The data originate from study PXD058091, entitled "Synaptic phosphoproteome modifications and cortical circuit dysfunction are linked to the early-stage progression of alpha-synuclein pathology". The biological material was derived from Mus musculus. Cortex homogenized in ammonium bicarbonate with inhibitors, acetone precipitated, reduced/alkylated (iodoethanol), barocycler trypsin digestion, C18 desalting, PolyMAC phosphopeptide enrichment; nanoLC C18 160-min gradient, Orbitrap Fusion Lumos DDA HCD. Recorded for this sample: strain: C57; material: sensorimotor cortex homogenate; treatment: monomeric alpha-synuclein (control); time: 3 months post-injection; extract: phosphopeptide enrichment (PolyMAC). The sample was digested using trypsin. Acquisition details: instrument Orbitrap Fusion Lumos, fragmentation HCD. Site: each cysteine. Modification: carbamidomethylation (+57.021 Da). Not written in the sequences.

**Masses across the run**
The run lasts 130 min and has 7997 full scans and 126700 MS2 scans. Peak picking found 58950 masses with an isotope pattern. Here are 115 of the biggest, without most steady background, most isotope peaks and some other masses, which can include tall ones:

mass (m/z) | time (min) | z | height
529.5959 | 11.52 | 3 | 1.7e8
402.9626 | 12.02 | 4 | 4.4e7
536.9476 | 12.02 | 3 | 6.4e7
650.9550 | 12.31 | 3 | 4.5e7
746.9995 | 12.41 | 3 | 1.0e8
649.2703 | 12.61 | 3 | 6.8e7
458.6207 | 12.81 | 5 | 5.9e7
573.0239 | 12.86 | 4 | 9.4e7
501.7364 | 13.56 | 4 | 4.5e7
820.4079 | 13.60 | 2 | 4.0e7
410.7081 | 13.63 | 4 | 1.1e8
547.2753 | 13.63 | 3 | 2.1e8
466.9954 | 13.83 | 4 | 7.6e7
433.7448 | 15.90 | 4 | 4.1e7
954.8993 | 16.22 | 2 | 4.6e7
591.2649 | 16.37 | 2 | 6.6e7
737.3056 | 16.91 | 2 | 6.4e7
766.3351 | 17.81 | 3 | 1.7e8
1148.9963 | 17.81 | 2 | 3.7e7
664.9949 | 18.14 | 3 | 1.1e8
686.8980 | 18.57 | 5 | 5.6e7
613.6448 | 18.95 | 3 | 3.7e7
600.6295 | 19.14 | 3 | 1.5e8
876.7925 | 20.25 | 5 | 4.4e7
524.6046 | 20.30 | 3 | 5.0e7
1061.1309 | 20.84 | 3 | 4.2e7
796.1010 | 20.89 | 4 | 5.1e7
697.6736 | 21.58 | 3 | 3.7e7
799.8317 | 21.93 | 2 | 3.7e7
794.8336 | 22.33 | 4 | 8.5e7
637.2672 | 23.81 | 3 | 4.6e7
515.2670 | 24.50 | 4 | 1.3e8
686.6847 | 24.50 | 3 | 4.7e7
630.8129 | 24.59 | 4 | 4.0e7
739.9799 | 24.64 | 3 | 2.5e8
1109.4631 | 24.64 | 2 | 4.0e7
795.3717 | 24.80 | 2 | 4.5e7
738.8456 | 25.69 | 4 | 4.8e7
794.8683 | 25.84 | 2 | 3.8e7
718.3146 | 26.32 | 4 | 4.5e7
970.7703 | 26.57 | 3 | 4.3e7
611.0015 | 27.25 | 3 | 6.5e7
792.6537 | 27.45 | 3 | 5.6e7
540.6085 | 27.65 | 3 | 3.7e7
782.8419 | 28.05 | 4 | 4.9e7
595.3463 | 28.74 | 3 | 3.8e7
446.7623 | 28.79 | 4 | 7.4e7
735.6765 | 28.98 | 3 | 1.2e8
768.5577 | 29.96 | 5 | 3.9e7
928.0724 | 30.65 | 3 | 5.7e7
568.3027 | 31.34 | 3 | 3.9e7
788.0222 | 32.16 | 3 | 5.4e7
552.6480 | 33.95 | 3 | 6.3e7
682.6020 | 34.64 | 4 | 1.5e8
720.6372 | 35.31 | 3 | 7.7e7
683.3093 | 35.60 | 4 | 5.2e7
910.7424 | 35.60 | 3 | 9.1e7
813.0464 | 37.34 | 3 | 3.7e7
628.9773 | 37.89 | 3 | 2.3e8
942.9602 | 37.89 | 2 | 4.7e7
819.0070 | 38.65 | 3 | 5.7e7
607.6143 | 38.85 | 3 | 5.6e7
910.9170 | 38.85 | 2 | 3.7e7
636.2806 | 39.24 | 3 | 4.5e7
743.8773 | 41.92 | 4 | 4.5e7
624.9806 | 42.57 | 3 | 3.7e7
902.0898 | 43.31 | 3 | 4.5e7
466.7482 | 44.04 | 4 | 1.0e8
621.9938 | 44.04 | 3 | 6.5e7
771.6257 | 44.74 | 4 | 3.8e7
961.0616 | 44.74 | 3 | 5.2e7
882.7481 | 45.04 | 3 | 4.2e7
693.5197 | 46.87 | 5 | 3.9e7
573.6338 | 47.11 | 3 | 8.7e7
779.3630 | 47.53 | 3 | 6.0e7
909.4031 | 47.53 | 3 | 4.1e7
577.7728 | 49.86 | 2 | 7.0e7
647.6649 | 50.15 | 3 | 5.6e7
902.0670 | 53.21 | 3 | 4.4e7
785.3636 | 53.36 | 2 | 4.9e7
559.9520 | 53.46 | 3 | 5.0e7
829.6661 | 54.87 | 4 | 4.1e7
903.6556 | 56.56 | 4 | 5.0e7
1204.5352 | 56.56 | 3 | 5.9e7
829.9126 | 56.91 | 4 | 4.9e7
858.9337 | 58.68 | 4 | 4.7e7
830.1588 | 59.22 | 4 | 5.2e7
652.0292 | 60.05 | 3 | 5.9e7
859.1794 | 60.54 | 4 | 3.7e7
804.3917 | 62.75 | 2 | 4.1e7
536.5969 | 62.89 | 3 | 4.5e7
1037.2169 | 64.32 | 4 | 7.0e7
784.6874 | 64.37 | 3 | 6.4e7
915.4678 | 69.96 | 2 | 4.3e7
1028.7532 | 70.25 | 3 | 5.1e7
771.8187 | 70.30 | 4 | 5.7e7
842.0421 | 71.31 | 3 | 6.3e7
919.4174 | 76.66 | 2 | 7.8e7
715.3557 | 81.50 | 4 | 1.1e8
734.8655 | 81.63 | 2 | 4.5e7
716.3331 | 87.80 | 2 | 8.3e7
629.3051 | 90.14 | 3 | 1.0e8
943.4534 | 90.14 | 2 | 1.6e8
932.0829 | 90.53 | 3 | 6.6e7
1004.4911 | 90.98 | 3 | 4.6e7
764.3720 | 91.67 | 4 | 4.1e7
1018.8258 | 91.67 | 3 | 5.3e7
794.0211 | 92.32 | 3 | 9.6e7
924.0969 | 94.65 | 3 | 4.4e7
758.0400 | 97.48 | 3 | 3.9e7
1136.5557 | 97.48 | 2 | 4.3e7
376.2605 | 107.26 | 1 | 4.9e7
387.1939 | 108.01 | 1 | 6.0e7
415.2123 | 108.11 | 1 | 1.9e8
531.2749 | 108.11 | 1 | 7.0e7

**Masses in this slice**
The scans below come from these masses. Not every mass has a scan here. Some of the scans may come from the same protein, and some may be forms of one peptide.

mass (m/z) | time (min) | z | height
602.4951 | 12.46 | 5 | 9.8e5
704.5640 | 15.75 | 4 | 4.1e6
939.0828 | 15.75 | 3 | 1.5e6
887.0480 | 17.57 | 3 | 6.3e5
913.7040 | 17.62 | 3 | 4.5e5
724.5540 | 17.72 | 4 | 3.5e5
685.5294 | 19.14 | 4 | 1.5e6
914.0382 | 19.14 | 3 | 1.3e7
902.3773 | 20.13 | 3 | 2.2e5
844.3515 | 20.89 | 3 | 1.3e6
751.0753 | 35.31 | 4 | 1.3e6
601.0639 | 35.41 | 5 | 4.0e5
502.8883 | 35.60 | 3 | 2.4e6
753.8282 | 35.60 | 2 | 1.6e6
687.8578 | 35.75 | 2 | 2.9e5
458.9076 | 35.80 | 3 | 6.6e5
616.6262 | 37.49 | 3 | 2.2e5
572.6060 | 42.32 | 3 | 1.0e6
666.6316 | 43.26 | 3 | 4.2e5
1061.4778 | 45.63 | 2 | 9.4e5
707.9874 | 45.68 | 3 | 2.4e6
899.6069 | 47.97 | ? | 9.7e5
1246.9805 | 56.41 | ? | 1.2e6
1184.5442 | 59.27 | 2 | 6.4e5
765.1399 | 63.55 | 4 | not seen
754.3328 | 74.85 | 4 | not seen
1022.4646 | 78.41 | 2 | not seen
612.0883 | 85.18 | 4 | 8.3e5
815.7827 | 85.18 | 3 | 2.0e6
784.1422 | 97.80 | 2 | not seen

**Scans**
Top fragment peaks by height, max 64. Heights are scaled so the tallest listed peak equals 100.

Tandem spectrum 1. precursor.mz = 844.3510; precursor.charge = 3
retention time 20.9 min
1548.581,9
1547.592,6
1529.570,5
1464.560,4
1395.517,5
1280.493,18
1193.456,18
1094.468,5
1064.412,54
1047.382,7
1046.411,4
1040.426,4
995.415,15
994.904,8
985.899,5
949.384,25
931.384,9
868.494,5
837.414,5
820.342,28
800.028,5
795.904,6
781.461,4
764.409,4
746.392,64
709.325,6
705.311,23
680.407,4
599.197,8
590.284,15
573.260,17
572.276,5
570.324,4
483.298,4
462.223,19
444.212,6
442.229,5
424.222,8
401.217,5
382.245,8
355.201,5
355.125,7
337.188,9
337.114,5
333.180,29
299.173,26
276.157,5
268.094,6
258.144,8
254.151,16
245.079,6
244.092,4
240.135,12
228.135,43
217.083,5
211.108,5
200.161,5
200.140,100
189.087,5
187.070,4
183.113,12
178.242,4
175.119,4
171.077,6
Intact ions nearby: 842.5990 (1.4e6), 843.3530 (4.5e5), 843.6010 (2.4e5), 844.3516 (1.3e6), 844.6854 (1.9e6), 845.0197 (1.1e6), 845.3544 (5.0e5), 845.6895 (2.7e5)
Candidate peptides:
#1 NLAKPGVTSTS[Phospho]DSEDEDDQEGEK - 0.55
#2 NLAKPGVTST[Phospho]SDSEDEDDQEGEK - 0.30
#3 NLAKPGVTS[Phospho]TSDSEDEDDQEGEK - 0.10
Annotation (first sequence): 276.157 = y2; 333.180 = y3; 462.223 = y4; 590.284 = y5; 705.311 = y6; 820.342 = y7; 949.384 = y8; 1064.412 = y9; 1193.456 = y10; 1280.493 = y11; 1395.517 = y12; 228.135 = b2; 299.173 = b3; 680.407 = b7; 781.461 = b8; 868.494 = b9; 258.144 = y2-H2O; 444.212 = y4-H2O; 572.276 = y5-H2O; 573.260 = y5-NH3; 931.384 = y8-H2O; 1046.411 = y9-H2O; 1047.382 = y9-NH3; 211.108 = b2-NH3; 254.151 = b5-NH3++; 200.140 = a2; 171.077 = TS-H2O internal; 189.087 = TS internal; 217.083 = SE internal; 245.079 = ED internal; 355.201 = PGVT internal

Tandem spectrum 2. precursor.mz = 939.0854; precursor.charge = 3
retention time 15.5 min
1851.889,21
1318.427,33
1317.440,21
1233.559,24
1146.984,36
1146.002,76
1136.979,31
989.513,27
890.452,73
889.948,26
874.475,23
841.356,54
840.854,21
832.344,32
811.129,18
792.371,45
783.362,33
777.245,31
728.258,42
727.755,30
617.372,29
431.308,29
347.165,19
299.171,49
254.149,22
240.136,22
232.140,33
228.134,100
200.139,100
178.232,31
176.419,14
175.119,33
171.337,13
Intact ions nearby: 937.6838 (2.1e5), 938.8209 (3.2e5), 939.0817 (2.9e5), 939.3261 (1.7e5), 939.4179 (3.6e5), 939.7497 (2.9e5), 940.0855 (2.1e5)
Candidate peptides:
#1 NLAKPGVTSTS[Phospho]DSEDEDDQEGEKKR - 0.25
#2 NLAKPGVTS[Phospho]TSDSEDEDDQEGEKKR - 0.20
#3 NLAKPGVTSTSDS[Phospho]EDEDDQEGEKKR - 0.20
#4 NLAKPGVT[Phospho]STSDSEDEDDQEGEKKR - 0.15
Annotation (first sequence): 175.119 = y1; 431.308 = y3; 617.372 = y5; 874.475 = y7; 1233.559 = y10; 228.134 = b2; 299.171 = b3; 1146.002 = y21-H3PO4++; 254.149 = b5-NH3++; 200.139 = a2

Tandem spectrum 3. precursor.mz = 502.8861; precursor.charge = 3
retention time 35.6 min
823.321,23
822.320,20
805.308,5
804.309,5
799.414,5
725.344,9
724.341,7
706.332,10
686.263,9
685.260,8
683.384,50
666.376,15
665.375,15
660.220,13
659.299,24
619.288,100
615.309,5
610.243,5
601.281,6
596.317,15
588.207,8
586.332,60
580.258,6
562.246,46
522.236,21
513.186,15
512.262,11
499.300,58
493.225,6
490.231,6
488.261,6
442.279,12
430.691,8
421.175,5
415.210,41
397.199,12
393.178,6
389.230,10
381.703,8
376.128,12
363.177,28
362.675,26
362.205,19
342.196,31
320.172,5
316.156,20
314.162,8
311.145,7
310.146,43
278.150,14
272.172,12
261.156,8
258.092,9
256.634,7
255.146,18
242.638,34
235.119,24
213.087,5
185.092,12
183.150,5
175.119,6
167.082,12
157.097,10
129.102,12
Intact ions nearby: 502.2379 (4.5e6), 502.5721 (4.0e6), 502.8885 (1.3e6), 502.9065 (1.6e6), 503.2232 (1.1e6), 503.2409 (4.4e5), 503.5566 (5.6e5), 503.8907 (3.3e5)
Candidate peptides:
#1 EMLHS[Phospho]PLPCTGGK - 0.90
Annotation: 261.156 = y3; 362.205 = y4; 522.236 = y5; 619.288 = y6; 310.146 = y6++; 129.102 = y1-H2O; 601.281 = y6-H2O; 493.225 = b4-H2O; 580.258 = b5-H3PO4; 660.220 = b5-H2O; 376.128 = CTGG internal

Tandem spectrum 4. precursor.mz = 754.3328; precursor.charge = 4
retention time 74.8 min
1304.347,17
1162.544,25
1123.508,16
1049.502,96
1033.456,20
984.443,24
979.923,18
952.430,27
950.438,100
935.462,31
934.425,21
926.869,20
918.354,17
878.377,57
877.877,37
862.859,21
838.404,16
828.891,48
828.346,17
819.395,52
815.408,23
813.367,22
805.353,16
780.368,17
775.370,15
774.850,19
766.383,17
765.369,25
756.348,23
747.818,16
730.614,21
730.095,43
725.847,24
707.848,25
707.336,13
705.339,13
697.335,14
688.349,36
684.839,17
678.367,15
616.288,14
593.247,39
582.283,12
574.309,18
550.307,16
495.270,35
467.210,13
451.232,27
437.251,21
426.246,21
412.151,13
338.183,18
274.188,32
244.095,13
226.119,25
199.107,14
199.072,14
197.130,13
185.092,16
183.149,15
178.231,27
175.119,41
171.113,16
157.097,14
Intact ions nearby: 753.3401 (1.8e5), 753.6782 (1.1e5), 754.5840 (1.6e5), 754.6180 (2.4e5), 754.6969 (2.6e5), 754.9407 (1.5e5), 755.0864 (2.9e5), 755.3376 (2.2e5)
Candidate peptides:
#1 S[Phospho]RSLS[Phospho]PGRTSGTFDNEIVMMNHVYR - 0.55
#2 SRS[Phospho]LS[Phospho]PGRTSGTFDNEIVMMNHVYR - 0.40
Annotation (first sequence): 175.119 = y1; 338.183 = y2; 437.251 = y3; 574.309 = y4; 688.349 = y5; 819.395 = y6; 950.438 = y7; 1049.502 = y8; 1162.544 = y20++; 775.370 = y20+++; 747.818 = b13++; 926.869 = b16++; 467.210 = y7-NH3++; 426.246 = b4-H3PO4; 593.247 = b5-H3PO4; 813.367 = b15-H3PO4++; 877.877 = b16-H3PO4++; 918.354 = b16-NH3++; 934.425 = b17-H3PO4++; 244.095 = NE internal; 878.377 = b16-H3PO4++ isotope

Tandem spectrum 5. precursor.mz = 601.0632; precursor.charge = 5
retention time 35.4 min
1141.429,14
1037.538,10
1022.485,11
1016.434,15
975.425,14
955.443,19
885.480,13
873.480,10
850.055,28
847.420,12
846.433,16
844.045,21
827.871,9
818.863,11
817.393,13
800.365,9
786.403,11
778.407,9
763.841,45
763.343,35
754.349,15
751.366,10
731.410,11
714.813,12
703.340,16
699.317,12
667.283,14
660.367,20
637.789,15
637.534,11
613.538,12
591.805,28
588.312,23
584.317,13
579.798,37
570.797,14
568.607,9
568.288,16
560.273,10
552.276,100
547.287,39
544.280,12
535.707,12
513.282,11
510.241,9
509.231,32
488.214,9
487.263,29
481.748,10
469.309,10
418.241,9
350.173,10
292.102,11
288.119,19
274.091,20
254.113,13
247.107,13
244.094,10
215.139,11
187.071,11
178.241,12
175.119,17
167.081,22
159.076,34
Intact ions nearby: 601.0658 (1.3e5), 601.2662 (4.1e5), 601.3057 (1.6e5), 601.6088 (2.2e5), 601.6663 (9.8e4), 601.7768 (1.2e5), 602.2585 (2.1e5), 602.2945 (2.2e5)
Candidate peptides:
#1 TGEPS[Phospho]PPHDVLHEPPDTVSDDDKDHGK - 0.90
Annotation: 584.317 = y5; 350.173 = y6++; 1016.434 = y9; 714.813 = y13++; 763.343 = y14++; 509.231 = y14+++; 827.871 = y15++; 817.393 = y22+++; 159.076 = b2; 288.119 = b3; 754.349 = y14-H2O++; 818.863 = y15-H2O++; 763.841 = y14++ isotope

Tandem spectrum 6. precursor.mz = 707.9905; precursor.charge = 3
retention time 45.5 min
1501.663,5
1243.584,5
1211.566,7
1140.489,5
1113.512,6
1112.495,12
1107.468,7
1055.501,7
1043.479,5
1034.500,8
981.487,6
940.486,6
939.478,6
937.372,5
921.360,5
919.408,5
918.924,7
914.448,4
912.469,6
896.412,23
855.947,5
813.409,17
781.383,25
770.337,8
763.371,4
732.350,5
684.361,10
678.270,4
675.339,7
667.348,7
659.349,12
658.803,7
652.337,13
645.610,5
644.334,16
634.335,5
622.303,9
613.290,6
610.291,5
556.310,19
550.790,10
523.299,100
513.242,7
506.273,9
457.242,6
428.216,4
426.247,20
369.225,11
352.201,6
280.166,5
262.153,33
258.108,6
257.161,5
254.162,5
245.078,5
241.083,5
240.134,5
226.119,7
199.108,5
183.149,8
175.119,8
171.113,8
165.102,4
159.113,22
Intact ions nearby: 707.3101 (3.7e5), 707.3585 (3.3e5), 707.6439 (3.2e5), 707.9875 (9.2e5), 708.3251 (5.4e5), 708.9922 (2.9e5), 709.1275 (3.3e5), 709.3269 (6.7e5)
Candidate peptides:
#1 KQEAVQEVS[Phospho]FDEEPGPPR - 0.99
Annotation: 175.119 = y1; 369.225 = y3; 426.247 = y4; 523.299 = y5; 262.153 = y5++; 652.337 = y6; 781.383 = y7; 896.412 = y8; 1043.479 = y9; 257.161 = b2; 457.242 = b4; 556.310 = b5; 813.409 = b7; 254.162 = y2-H2O; 352.201 = y3-NH3; 506.273 = y5-NH3; 634.335 = y6-H2O; 763.371 = y7-H2O; 513.242 = y9-H2O++; 1112.495 = y10-H3PO4; 1211.566 = y11-H3PO4; 240.134 = b2-NH3; 667.348 = b6-NH3; 622.303 = b11-H3PO4++; 171.113 = AV internal; 245.078 = DE internal; 258.108 = QE internal; 428.216 = QEAV internal

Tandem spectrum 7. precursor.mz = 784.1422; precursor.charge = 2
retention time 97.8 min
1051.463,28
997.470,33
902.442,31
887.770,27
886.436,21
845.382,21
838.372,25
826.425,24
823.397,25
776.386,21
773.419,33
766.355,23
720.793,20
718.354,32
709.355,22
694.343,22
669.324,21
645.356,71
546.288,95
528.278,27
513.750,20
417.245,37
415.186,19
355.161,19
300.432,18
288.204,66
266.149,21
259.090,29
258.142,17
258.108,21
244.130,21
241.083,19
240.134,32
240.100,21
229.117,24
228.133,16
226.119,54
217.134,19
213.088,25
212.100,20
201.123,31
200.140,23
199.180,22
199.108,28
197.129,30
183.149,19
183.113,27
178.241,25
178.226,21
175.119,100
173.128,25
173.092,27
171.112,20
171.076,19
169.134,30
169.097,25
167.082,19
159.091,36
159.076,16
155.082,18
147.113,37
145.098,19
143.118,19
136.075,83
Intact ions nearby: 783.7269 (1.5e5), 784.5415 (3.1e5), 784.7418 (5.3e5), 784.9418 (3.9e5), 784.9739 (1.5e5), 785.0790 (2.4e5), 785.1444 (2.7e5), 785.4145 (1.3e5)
Candidate peptides: not identified

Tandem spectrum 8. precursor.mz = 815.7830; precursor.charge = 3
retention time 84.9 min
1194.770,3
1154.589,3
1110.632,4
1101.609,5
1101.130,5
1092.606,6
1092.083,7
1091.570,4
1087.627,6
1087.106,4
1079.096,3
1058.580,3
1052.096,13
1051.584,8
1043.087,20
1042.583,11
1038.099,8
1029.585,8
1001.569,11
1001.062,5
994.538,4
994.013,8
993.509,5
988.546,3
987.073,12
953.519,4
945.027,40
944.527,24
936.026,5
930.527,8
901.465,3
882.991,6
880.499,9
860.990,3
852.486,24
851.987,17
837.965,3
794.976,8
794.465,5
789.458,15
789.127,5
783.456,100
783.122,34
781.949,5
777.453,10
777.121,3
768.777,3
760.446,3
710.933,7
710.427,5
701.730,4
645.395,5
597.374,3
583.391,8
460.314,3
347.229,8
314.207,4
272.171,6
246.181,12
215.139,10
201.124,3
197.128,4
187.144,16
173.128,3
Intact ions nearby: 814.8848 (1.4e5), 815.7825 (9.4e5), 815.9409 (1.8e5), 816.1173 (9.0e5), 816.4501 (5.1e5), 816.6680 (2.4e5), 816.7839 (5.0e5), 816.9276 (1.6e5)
Candidate peptides:
#1 TIVIRPPFLRPEVS[Phospho]DGQITVK - 0.99
Annotation: 246.181 = y2; 347.229 = y3; 460.314 = y4; 645.395 = y6; 215.139 = b2; 314.207 = b3; 583.391 = b5; 597.374 = b10++; 710.427 = b12++; 993.509 = b17++; 882.991 = y16-H3PO4++; 197.128 = b2-H2O; 794.465 = b14-H3PO4++; 851.987 = b15-H3PO4++; 880.499 = b16-H3PO4++; 944.527 = b17-H3PO4++; 1001.062 = b18-H3PO4++; 1051.584 = b19-H3PO4++; 1091.570 = b19-H2O++; 1101.130 = b20-H3PO4++; 187.144 = a2; 783.122 = prec-H3PO4+++; 710.933 = b12++ isotope; 852.486 = b15-H3PO4++ isotope; 945.027 = b17-H3PO4++ isotope; 994.013 = b17++ isotope; 1001.569 = b18-H3PO4++ isotope

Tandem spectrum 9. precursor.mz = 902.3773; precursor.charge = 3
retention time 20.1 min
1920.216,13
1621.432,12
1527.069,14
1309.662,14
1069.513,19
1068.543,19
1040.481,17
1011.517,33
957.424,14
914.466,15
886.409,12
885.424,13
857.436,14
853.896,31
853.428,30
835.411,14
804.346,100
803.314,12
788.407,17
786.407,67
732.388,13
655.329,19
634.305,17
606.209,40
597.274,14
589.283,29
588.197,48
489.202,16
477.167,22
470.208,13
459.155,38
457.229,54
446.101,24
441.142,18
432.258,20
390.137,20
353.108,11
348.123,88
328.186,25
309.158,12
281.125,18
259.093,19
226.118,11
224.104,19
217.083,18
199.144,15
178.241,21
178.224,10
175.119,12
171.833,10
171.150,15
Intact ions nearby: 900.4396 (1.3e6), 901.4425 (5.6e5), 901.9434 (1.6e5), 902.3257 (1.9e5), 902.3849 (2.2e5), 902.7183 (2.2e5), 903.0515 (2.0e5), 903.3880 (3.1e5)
Candidate peptides:
#1 S[Phospho]CSGPGPGSSSGSGPGPGSGPGAPAADKER - 0.45
#2 SCS[Phospho]GPGPGSSSGSGPGPGSGPGAPAADKER - 0.30
Annotation (first sequence): 175.119 = y1; 432.258 = y3; 786.407 = y7; 857.436 = y8; 914.466 = y9; 1011.517 = y10; 1068.543 = y11; 1309.662 = y14; 655.329 = y14++; 1040.481 = y24++

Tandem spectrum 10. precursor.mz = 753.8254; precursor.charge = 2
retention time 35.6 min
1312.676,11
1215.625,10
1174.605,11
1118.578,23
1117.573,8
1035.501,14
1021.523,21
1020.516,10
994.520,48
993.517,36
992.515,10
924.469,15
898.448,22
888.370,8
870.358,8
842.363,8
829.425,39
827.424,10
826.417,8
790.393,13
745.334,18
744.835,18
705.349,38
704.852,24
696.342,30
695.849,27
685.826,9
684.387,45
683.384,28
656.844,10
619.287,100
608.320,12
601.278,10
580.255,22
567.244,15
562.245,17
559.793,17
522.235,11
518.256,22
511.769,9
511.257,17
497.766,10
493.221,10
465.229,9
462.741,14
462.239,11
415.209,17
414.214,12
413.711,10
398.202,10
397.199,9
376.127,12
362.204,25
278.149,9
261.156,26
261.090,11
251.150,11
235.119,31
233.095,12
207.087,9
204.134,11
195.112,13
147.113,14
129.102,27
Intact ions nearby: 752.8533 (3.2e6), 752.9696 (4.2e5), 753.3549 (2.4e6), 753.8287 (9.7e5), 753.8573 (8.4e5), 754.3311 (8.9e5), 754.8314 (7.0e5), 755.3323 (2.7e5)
Same neutral mass as scan 3, at another charge and at about the same time. The peaks in common include that scan's y3, y4, y5 and y6.
Candidate peptides:
#1 EMLHS[Phospho]PLPCTGGK - 0.90
Annotation: 147.113 = y1; 204.134 = y2; 261.156 = y3; 362.204 = y4; 522.235 = y5; 619.287 = y6; 829.425 = y8; 567.244 = y10++; 261.090 = b2; 888.370 = b7; 129.102 = y1-H2O; 601.278 = y6-H2O; 898.448 = y9-H3PO4; 1035.501 = y10-H3PO4; 518.256 = y10-H3PO4++; 580.255 = b5-H3PO4; 790.393 = b7-H3PO4; 870.358 = b7-H2O; 233.095 = a2; 376.127 = CTGG internal

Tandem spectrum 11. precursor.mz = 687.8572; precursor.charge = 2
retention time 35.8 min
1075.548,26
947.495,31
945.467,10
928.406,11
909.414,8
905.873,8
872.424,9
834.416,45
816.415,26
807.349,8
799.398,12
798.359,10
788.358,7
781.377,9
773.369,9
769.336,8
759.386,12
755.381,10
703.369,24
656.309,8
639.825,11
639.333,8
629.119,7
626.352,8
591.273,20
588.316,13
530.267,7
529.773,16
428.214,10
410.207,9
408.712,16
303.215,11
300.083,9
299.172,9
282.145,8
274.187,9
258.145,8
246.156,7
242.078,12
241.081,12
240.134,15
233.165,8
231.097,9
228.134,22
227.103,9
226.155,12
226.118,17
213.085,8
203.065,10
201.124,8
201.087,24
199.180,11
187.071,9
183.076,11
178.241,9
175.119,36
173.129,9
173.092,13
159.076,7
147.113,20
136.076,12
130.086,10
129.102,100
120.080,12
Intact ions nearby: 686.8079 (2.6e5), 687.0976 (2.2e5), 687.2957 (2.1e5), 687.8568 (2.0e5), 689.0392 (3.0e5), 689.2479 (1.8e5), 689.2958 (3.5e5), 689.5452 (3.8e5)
Candidate peptides:
#1 EAVQLMAEAEKR - 0.99
Annotation: 175.119 = y1; 303.215 = y2; 703.369 = y6; 834.416 = y7; 947.495 = y8; 1075.548 = y9; 201.087 = b2; 428.214 = b4; 872.424 = b8; 816.415 = y7-H2O; 408.712 = y7-H2O++; 529.773 = y9-NH3++; 183.076 = b2-H2O; 282.145 = b3-H2O; 410.207 = b4-H2O; 173.092 = a2; 299.172 = AVQ internal

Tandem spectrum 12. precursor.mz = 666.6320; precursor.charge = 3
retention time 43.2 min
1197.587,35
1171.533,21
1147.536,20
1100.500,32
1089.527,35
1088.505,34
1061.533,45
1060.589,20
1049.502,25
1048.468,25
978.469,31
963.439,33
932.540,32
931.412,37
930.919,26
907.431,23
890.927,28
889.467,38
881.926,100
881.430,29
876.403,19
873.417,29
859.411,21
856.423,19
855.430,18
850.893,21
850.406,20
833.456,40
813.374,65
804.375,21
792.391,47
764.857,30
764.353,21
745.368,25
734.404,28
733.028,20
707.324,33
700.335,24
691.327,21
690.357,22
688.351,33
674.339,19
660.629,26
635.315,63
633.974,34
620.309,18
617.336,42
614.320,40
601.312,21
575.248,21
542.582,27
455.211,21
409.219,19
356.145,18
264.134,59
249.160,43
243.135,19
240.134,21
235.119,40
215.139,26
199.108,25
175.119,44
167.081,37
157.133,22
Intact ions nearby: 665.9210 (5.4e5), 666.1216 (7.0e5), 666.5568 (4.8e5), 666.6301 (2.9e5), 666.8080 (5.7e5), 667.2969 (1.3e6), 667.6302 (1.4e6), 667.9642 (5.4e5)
Candidate peptides:
#1 HPS[Phospho]YRSEPSLEPESFR - 0.45
#2 HPSYRS[Phospho]EPSLEPESFR - 0.35
#3 HPSY[Phospho]RSEPSLEPESFR - 0.05
Annotation (first sequence): 175.119 = y1; 409.219 = y3; 635.315 = y5; 764.353 = y6; 1061.533 = y9; 930.919 = y15++; 235.119 = b2; 881.926 = y15-H3PO4++; 633.974 = prec-H3PO4+++; 660.629 = prec-H2O+++; 356.145 = EPE internal; 931.412 = y15++ isotope

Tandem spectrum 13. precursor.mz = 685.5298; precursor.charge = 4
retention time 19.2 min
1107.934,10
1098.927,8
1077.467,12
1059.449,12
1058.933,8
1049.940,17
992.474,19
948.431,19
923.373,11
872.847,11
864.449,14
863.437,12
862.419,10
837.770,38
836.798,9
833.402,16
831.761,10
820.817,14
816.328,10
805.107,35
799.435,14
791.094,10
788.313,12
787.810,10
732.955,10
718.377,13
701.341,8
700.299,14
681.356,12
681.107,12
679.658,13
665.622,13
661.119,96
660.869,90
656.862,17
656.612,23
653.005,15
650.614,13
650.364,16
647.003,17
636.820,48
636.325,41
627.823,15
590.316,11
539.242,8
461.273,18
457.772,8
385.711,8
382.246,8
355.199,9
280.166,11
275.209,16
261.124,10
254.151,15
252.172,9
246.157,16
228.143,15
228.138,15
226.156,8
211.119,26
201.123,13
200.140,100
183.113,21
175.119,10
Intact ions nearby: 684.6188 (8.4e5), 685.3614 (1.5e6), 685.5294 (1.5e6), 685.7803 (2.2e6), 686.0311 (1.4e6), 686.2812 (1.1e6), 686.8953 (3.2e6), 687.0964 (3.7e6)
Candidate peptides:
#1 NLAKPGVTSTS[Phospho]DS[Phospho]EDEDDQEGEKK - 0.40
#2 NLAKPGVT[Phospho]S[Phospho]TSDSEDEDDQEGEKK - 0.10
#3 NLAKPGVT[Phospho]STS[Phospho]DSEDEDDQEGEKK - 0.05
#4 NLAKPGVT[Phospho]STSDS[Phospho]EDEDDQEGEKK - 0.05
Annotation (first sequence): 275.209 = y2; 461.273 = y4; 590.316 = y5; 718.377 = y6; 833.402 = y7; 948.431 = y8; 1077.467 = y9; 539.242 = y9++; 228.138 = b2; 701.341 = y6-NH3; 836.798 = y14-H3PO4++; 1107.934 = y20-H3PO4++; 254.151 = b5-NH3++; 200.140 = a2; 355.199 = PGVT internal; 382.246 = KPGV internal

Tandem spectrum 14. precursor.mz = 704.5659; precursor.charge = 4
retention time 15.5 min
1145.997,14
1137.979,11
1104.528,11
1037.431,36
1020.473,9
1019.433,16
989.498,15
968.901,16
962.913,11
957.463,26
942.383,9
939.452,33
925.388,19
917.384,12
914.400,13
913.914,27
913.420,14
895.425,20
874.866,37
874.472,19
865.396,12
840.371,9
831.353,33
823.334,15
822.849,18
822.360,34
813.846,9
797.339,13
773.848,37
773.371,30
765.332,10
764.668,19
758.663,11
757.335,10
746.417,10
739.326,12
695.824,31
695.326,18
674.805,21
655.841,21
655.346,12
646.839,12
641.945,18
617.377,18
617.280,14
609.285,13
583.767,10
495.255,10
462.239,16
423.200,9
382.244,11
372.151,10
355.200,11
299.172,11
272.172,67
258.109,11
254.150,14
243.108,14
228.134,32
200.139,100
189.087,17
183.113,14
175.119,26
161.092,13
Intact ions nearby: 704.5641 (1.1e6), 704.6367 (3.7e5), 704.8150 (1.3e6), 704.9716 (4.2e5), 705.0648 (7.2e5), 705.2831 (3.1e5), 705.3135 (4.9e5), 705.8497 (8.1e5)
Candidate peptides:
#1 NLAKPGVTSTSDS[Phospho]EDEDDQEGEKKR - 0.90
#2 NLAKPGVTSTS[Phospho]DSEDEDDQEGEKKR - 0.05
Annotation (first sequence): 175.119 = y1; 617.377 = y5; 746.417 = y6; 874.472 = y7; 989.498 = y8; 495.255 = y8++; 1104.528 = y9; 617.280 = y10++; 674.805 = y11++; 739.326 = y12++; 228.134 = b2; 299.172 = b3; 831.353 = y14-H3PO4++; 874.866 = y15-H3PO4++; 925.388 = y16-H3PO4++; 968.901 = y17-H3PO4++; 1019.433 = y18-H3PO4++; 1145.997 = y21-H3PO4++; 254.150 = b5-NH3++; 200.139 = a2; 355.200 = PGVT internal; 382.244 = KPGV internal

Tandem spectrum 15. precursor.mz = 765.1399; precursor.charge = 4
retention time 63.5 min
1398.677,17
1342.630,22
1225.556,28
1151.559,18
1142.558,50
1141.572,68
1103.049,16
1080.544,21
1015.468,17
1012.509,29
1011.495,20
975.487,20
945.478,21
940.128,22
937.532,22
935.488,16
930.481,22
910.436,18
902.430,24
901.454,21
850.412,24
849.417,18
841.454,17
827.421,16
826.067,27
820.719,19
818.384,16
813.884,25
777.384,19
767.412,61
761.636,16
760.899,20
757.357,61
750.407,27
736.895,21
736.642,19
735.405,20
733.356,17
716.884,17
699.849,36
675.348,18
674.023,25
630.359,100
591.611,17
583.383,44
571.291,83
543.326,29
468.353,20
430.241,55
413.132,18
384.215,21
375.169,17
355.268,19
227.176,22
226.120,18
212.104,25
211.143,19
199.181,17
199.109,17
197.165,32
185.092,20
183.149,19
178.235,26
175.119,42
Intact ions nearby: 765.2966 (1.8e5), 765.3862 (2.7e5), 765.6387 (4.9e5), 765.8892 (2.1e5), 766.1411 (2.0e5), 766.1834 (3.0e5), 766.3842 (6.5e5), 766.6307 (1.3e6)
Candidate peptides:
#1 KLLLDPSST[Phospho]PTKALNGAEPNYHSLPSAR - 0.40
#2 KLLLDPSS[Phospho]TPTKALNGAEPNYHSLPSAR - 0.25
#3 KLLLDPS[Phospho]STPTKALNGAEPNYHSLPSAR - 0.20
Annotation (first sequence): 175.119 = y1; 430.241 = y4; 543.326 = y5; 630.359 = y6; 767.412 = y7; 384.215 = y7++; 930.481 = y8; 1141.572 = y10; 571.291 = y10++; 1398.677 = y13; 699.849 = y13++; 355.268 = b3; 468.353 = b4; 583.383 = b5; 716.884 = b13++; 937.532 = b9-H3PO4; 375.169 = PNY internal

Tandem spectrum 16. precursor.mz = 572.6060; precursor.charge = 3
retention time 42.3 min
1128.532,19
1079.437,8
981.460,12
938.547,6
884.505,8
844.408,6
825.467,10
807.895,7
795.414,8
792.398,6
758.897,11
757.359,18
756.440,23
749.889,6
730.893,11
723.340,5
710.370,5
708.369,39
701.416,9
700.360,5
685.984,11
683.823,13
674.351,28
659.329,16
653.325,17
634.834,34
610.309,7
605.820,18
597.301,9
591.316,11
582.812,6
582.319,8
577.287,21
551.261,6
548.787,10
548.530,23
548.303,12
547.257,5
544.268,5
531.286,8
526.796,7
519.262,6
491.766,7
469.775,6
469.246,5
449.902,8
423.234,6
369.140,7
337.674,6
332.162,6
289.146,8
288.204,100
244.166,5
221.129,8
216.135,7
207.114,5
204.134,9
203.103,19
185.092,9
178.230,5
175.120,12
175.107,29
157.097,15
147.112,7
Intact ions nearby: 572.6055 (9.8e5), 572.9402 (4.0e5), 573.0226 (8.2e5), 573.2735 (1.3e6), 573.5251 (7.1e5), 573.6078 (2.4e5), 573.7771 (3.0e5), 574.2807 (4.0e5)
Candidate peptides:
#1 TTFSENLS[Phospho]PKQDIR - 0.99
Annotation: 175.120 = y1; 288.204 = y2; 531.286 = y4; 756.440 = y6; 683.823 = y11++; 757.359 = y12++; 203.103 = b2; 825.467 = y7-H3PO4; 938.547 = y8-H3PO4; 469.775 = y8-H3PO4++; 526.796 = y9-H3PO4++; 591.316 = y10-H3PO4++; 634.834 = y11-H3PO4++; 708.369 = y12-H3PO4++; 758.897 = y13-H3PO4++; 185.092 = b2-H2O; 332.162 = b3-H2O; 175.107 = a2

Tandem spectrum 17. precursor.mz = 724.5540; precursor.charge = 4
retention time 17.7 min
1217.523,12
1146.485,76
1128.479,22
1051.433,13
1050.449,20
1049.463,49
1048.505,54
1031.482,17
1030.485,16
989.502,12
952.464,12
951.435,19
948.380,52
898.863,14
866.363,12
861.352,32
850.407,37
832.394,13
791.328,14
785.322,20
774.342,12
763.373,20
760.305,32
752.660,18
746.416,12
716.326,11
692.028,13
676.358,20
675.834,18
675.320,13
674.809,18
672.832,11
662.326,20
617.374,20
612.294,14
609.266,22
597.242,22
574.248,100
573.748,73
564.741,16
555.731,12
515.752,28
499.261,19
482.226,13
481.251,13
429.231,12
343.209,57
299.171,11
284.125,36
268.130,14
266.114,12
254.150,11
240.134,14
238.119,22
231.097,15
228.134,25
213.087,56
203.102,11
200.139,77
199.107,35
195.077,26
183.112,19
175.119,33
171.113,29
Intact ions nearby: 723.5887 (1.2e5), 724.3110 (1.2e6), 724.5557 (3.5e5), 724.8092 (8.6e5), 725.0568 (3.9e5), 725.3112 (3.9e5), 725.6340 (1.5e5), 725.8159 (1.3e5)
Candidate peptides:
#1 NLAKPGVTS[Phospho]TS[Phospho]DSEDEDDQEGEKKR - 0.15
#2 NLAKPGVTS[Phospho]TSDS[Phospho]EDEDDQEGEKKR - 0.15
#3 NLAKPGVT[Phospho]STS[Phospho]DSEDEDDQEGEKKR - 0.10
#4 NLAKPGVT[Phospho]STSDS[Phospho]EDEDDQEGEKKR - 0.10
Annotation (first sequence): 175.119 = y1; 617.374 = y5; 746.416 = y6; 989.502 = y8; 674.809 = y11++; 228.134 = b2; 299.171 = b3; 429.231 = y7-NH3++; 254.150 = b5-NH3++; 200.139 = a2

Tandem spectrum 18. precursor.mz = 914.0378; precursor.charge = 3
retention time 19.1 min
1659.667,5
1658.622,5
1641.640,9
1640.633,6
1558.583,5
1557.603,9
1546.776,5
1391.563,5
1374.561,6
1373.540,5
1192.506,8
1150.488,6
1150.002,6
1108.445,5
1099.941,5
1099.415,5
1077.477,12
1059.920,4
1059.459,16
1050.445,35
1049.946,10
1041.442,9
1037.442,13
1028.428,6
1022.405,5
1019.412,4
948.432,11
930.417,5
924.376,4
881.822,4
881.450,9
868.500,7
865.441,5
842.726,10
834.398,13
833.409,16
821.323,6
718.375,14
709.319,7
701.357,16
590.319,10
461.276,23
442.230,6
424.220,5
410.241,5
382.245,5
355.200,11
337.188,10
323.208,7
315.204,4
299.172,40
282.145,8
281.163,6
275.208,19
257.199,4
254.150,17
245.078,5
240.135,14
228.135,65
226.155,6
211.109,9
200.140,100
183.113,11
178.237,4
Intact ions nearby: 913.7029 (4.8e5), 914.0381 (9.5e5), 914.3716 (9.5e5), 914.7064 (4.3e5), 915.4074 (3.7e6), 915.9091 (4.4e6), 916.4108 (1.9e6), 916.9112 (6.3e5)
Candidate peptides:
#1 NLAKPGVTSTS[Phospho]DS[Phospho]EDEDDQEGEKK at M+1 - 0.20
#2 NLAKPGVTST[Phospho]S[Phospho]DSEDEDDQEGEKK at M+1 - 0.15
#3 NLAKPGVTST[Phospho]SDS[Phospho]EDEDDQEGEKK at M+1 - 0.10
#4 NLAKPGVT[Phospho]S[Phospho]TSDSEDEDDQEGEKK at M+1 - 0.10
Annotation (first sequence): 275.208 = y2; 461.276 = y4; 590.319 = y5; 718.375 = y6; 833.409 = y7; 948.432 = y8; 1077.477 = y9; 1192.506 = y10; 228.135 = b2; 299.172 = b3; 868.500 = b9; 257.199 = y2-H2O; 701.357 = y6-NH3; 930.417 = y8-H2O; 1059.459 = y9-H2O; 1099.415 = y19-H2O++; 211.109 = b2-NH3; 281.163 = b3-H2O; 282.145 = b3-NH3; 410.241 = b4-NH3; 254.150 = b5-NH3++; 200.140 = a2; 226.155 = KP internal; 245.078 = ED internal; 355.200 = PGVT internal; 382.245 = KPGV internal; 442.230 = PGVTS internal

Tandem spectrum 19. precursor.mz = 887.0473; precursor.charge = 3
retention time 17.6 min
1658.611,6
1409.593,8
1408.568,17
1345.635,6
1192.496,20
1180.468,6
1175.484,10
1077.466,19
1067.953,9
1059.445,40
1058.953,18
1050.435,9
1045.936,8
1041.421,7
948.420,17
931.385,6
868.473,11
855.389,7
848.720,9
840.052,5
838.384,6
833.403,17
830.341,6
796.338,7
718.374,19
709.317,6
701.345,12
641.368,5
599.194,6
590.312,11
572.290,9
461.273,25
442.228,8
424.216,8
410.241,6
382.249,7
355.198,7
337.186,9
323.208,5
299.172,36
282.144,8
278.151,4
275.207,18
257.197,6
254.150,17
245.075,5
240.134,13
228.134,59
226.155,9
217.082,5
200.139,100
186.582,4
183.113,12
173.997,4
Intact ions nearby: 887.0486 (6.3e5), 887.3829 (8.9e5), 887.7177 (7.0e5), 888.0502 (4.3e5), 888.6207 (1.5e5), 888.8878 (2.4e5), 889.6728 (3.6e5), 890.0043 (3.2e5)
Candidate peptides:
#1 NLAKPGVTSTS[Phospho]DSEDEDDQEGEKK - 0.30
#2 NLAKPGVTS[Phospho]TSDSEDEDDQEGEKK - 0.25
#3 NLAKPGVTST[Phospho]SDSEDEDDQEGEKK - 0.25
#4 NLAKPGVT[Phospho]STSDSEDEDDQEGEKK - 0.15
Annotation (first sequence): 275.207 = y2; 461.273 = y4; 590.312 = y5; 718.374 = y6; 833.403 = y7; 948.420 = y8; 1077.466 = y9; 1192.496 = y10; 1408.568 = y12; 228.134 = b2; 299.172 = b3; 257.197 = y2-H2O; 701.345 = y6-NH3; 931.385 = y8-NH3; 1059.445 = y9-H2O; 1175.484 = y10-NH3; 1067.953 = y20-H3PO4++; 282.144 = b3-NH3; 410.241 = b4-NH3; 254.150 = b5-NH3++; 200.139 = a2; 217.082 = SE internal; 226.155 = KP internal; 245.075 = ED internal; 355.198 = PGVT internal; 442.228 = PGVTS internal

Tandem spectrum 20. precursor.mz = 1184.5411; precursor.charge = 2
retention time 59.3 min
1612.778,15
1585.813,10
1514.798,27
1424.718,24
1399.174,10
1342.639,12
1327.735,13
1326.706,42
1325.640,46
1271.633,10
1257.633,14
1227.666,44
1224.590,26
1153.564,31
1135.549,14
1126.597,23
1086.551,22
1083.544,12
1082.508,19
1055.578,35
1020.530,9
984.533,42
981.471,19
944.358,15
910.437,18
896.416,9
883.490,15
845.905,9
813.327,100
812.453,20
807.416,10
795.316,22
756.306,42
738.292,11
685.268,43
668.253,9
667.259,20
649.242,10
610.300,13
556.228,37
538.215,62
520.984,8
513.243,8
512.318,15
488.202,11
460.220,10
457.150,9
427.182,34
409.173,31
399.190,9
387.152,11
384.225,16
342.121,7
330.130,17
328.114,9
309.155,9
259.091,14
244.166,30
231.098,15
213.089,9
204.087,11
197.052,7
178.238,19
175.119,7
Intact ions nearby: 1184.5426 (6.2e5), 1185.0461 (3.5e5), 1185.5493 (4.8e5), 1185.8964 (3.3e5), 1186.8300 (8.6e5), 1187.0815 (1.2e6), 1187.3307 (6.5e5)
Candidate peptides:
#1 [Gln->pyro-Glu]-QVDTEEAGMVTAATASNVKAS[Phospho]PK - 0.99
Annotation: 244.166 = y2; 610.300 = y5; 910.437 = y8; 981.471 = y9; 1082.508 = y10; 1153.564 = y11; 1224.590 = y12; 1325.640 = y13; 1424.718 = y14; 1612.778 = y16; 427.182 = b4; 556.228 = b5; 685.268 = b6; 756.306 = b7; 813.327 = b8; 944.358 = b9; 384.225 = y4-H3PO4; 512.318 = y5-H3PO4; 812.453 = y8-H3PO4; 883.490 = y9-H3PO4; 984.533 = y10-H3PO4; 1055.578 = y11-H3PO4; 1227.666 = y13-H3PO4; 1514.798 = y16-H3PO4; 1585.813 = y17-H3PO4; 409.173 = b4-H2O; 538.215 = b5-H2O; 667.259 = b6-H2O; 668.253 = b6-NH3; 738.292 = b7-H2O; 795.316 = b8-H2O; 399.190 = a4; 1135.549 = prec-H3PO4++; 213.089 = TE-H2O internal; 231.098 = TE internal; 259.091 = EE internal; 330.130 = EEA internal; 387.152 = EEAG internal

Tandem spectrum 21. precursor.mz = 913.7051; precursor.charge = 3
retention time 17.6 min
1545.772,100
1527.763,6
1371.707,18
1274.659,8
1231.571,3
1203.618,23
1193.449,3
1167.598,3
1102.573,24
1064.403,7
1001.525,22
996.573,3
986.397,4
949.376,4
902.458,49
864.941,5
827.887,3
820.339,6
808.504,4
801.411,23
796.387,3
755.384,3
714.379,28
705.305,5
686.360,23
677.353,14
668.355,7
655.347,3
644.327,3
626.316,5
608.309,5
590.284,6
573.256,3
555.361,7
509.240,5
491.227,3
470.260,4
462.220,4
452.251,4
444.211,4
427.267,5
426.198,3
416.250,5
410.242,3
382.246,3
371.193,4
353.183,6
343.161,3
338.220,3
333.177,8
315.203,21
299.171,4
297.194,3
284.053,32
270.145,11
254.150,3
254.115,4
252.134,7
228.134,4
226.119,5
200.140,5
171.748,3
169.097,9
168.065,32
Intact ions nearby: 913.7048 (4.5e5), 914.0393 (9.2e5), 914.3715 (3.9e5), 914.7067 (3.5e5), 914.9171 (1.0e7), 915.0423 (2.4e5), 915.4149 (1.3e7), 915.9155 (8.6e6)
Candidate peptides:
#1 KNLAKPGVTSTS[Phospho]DS[Phospho]EDEDDQEGEK - 0.25
#2 KNLAKPGVTST[Phospho]S[Phospho]DSEDEDDQEGEK - 0.15
#3 KNLAKPGVTST[Phospho]SDS[Phospho]EDEDDQEGEK - 0.10
#4 KNLAKPGVTS[Phospho]TS[Phospho]DSEDEDDQEGEK - 0.10
Annotation (first sequence): 333.177 = y3; 462.220 = y4; 590.284 = y5; 705.305 = y6; 820.339 = y7; 949.376 = y8; 1064.403 = y9; 1193.449 = y10; 427.267 = b4; 555.361 = b5; 808.504 = b8; 444.211 = y4-H2O; 573.256 = y5-NH3; 226.119 = b2-NH3; 338.220 = b3-H2O; 410.242 = b4-NH3

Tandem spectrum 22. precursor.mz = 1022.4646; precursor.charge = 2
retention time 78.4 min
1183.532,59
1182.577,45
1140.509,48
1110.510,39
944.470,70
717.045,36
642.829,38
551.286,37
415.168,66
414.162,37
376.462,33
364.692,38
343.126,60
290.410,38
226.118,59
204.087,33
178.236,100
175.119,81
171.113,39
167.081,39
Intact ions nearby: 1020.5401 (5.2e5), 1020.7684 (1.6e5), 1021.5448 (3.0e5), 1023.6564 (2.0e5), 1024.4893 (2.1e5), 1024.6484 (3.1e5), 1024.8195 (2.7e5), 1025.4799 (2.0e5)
Candidate peptides: no confident match

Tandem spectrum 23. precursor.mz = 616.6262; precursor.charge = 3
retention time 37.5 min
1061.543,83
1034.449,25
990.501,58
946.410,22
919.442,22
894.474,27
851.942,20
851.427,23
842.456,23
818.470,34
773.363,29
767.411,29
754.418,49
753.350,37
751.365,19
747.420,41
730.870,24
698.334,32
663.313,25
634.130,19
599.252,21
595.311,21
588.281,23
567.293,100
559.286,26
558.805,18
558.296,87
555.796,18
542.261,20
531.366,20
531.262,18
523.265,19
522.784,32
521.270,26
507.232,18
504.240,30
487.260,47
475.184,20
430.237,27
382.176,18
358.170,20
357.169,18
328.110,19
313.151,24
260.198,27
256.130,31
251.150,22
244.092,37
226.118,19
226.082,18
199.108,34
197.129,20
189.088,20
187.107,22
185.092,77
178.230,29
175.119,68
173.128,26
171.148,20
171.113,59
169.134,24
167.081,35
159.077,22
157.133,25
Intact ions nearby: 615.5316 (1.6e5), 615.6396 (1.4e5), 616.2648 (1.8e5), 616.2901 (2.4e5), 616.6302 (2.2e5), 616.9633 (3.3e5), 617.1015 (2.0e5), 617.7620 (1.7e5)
Candidate peptides:
#1 [Acetyl]-AAAGSAAVSGAGT[Phospho]PVAGPTGR - 0.85
#2 [Acetyl]-AAAGSAAVS[Phospho]GAGTPVAGPTGR - 0.10
Annotation (first sequence): 175.119 = y1; 430.237 = y4; 487.260 = y5; 558.296 = y6; 754.418 = y8; 185.092 = b2; 256.130 = b3; 313.151 = b4; 542.261 = b7; 894.474 = y10-H3PO4; 167.081 = b2-H2O; 382.176 = b5-H2O; 226.118 = AGP internal

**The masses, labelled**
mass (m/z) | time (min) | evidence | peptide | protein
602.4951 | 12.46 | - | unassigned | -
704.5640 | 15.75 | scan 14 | NLAKPGVTSTSDS[Phospho]EDEDDQEGEKKR (site uncertain) | Psip1
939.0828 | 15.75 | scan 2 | NLAKPGVTSTS[Phospho]DSEDEDDQEGEKKR (only a guess) | Psip1, if the peptide is right
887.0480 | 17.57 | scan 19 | NLAKPGVTSTS[Phospho]DSEDEDDQEGEKK (site uncertain) | Psip1
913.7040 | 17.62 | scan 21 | KNLAKPGVTSTS[Phospho]DS[Phospho]EDEDDQEGEK (only a guess) | Psip1, if the peptide is right
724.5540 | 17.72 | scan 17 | NLAKPGVTS[Phospho]TS[Phospho]DSEDEDDQEGEKKR (only a guess) | Psip1, if the peptide is right
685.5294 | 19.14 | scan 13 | NLAKPGVTSTS[Phospho]DS[Phospho]EDEDDQEGEKK (only a guess) | Psip1, if the peptide is right
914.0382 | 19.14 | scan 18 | NLAKPGVTSTS[Phospho]DS[Phospho]EDEDDQEGEKK at M+1 (only a guess) | Psip1, if the peptide is right
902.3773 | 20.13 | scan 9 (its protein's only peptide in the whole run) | S[Phospho]CSGPGPGSSSGSGPGPGSGPGAPAADKER (only a guess) | Abtb3, if the peptide is right (rests on one peptide)
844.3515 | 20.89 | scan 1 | NLAKPGVTSTS[Phospho]DSEDEDDQEGEK (site uncertain) | Psip1
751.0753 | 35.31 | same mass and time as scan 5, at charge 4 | TGEPS[Phospho]PPHDVLHEPPDTVSDDDKDHGK | Ralbp1
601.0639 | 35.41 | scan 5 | TGEPS[Phospho]PPHDVLHEPPDTVSDDDKDHGK | Ralbp1
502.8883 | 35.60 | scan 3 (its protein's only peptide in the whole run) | EMLHS[Phospho]PLPCTGGK | Sarm1 (rests on one peptide)
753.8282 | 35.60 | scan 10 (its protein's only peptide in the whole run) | EMLHS[Phospho]PLPCTGGK | Sarm1 (rests on one peptide)
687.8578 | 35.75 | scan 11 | EAVQLMAEAEKR | Napb
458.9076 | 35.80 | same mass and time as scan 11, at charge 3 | EAVQLMAEAEKR | Napb
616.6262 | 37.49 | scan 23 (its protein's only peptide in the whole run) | [Acetyl]-AAAGSAAVSGAGT[Phospho]PVAGPTGR (site uncertain) | Snapin (rests on one peptide)
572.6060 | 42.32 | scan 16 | TTFSENLS[Phospho]PKQDIR | Bltp1
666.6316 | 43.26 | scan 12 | HPS[Phospho]YRSEPSLEPESFR (site uncertain) | Zdhhc5
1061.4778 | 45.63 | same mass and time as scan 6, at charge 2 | KQEAVQEVS[Phospho]FDEEPGPPR | Mast3
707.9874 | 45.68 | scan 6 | KQEAVQEVS[Phospho]FDEEPGPPR | Mast3
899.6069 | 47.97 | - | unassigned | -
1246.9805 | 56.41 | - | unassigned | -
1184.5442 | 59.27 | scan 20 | [Gln->pyro-Glu]-QVDTEEAGMVTAATASNVKAS[Phospho]PK | Psip1
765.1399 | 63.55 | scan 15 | KLLLDPSST[Phospho]PTKALNGAEPNYHSLPSAR (site uncertain) | Lamtor1
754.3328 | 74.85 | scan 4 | S[Phospho]RSLS[Phospho]PGRTSGTFDNEIVMMNHVYR (site uncertain) | Mast3
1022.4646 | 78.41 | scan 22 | unassigned | -
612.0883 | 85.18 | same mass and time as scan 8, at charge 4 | TIVIRPPFLRPEVS[Phospho]DGQITVK | Zdhhc5
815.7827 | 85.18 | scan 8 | TIVIRPPFLRPEVS[Phospho]DGQITVK | Zdhhc5
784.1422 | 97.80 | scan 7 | unassigned | -

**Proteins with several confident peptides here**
- Scans 1, 14, 19 and 20: 4 peptides of PC4 and SFRS1-interacting protein (Psip1, Q99JF8). These scans cover residues 156-178 and 262-286 of its 528 residues. Scans 2, 13, 17, 18 and 21 may belong here too.
- Scans 4 and 6: 2 peptides of Microtubule-associated serine/threonine-protein kinase 3 (Mast3, Q3U214). These scans cover residues 175-199 and 1281-1298 of its 1321 residues.
- Scans 8 and 12: 2 peptides of Palmitoyltransferase ZDHHC5 (Zdhhc5, Q8VDZ4). These scans cover residues 261-281 and 393-408 of its 715 residues.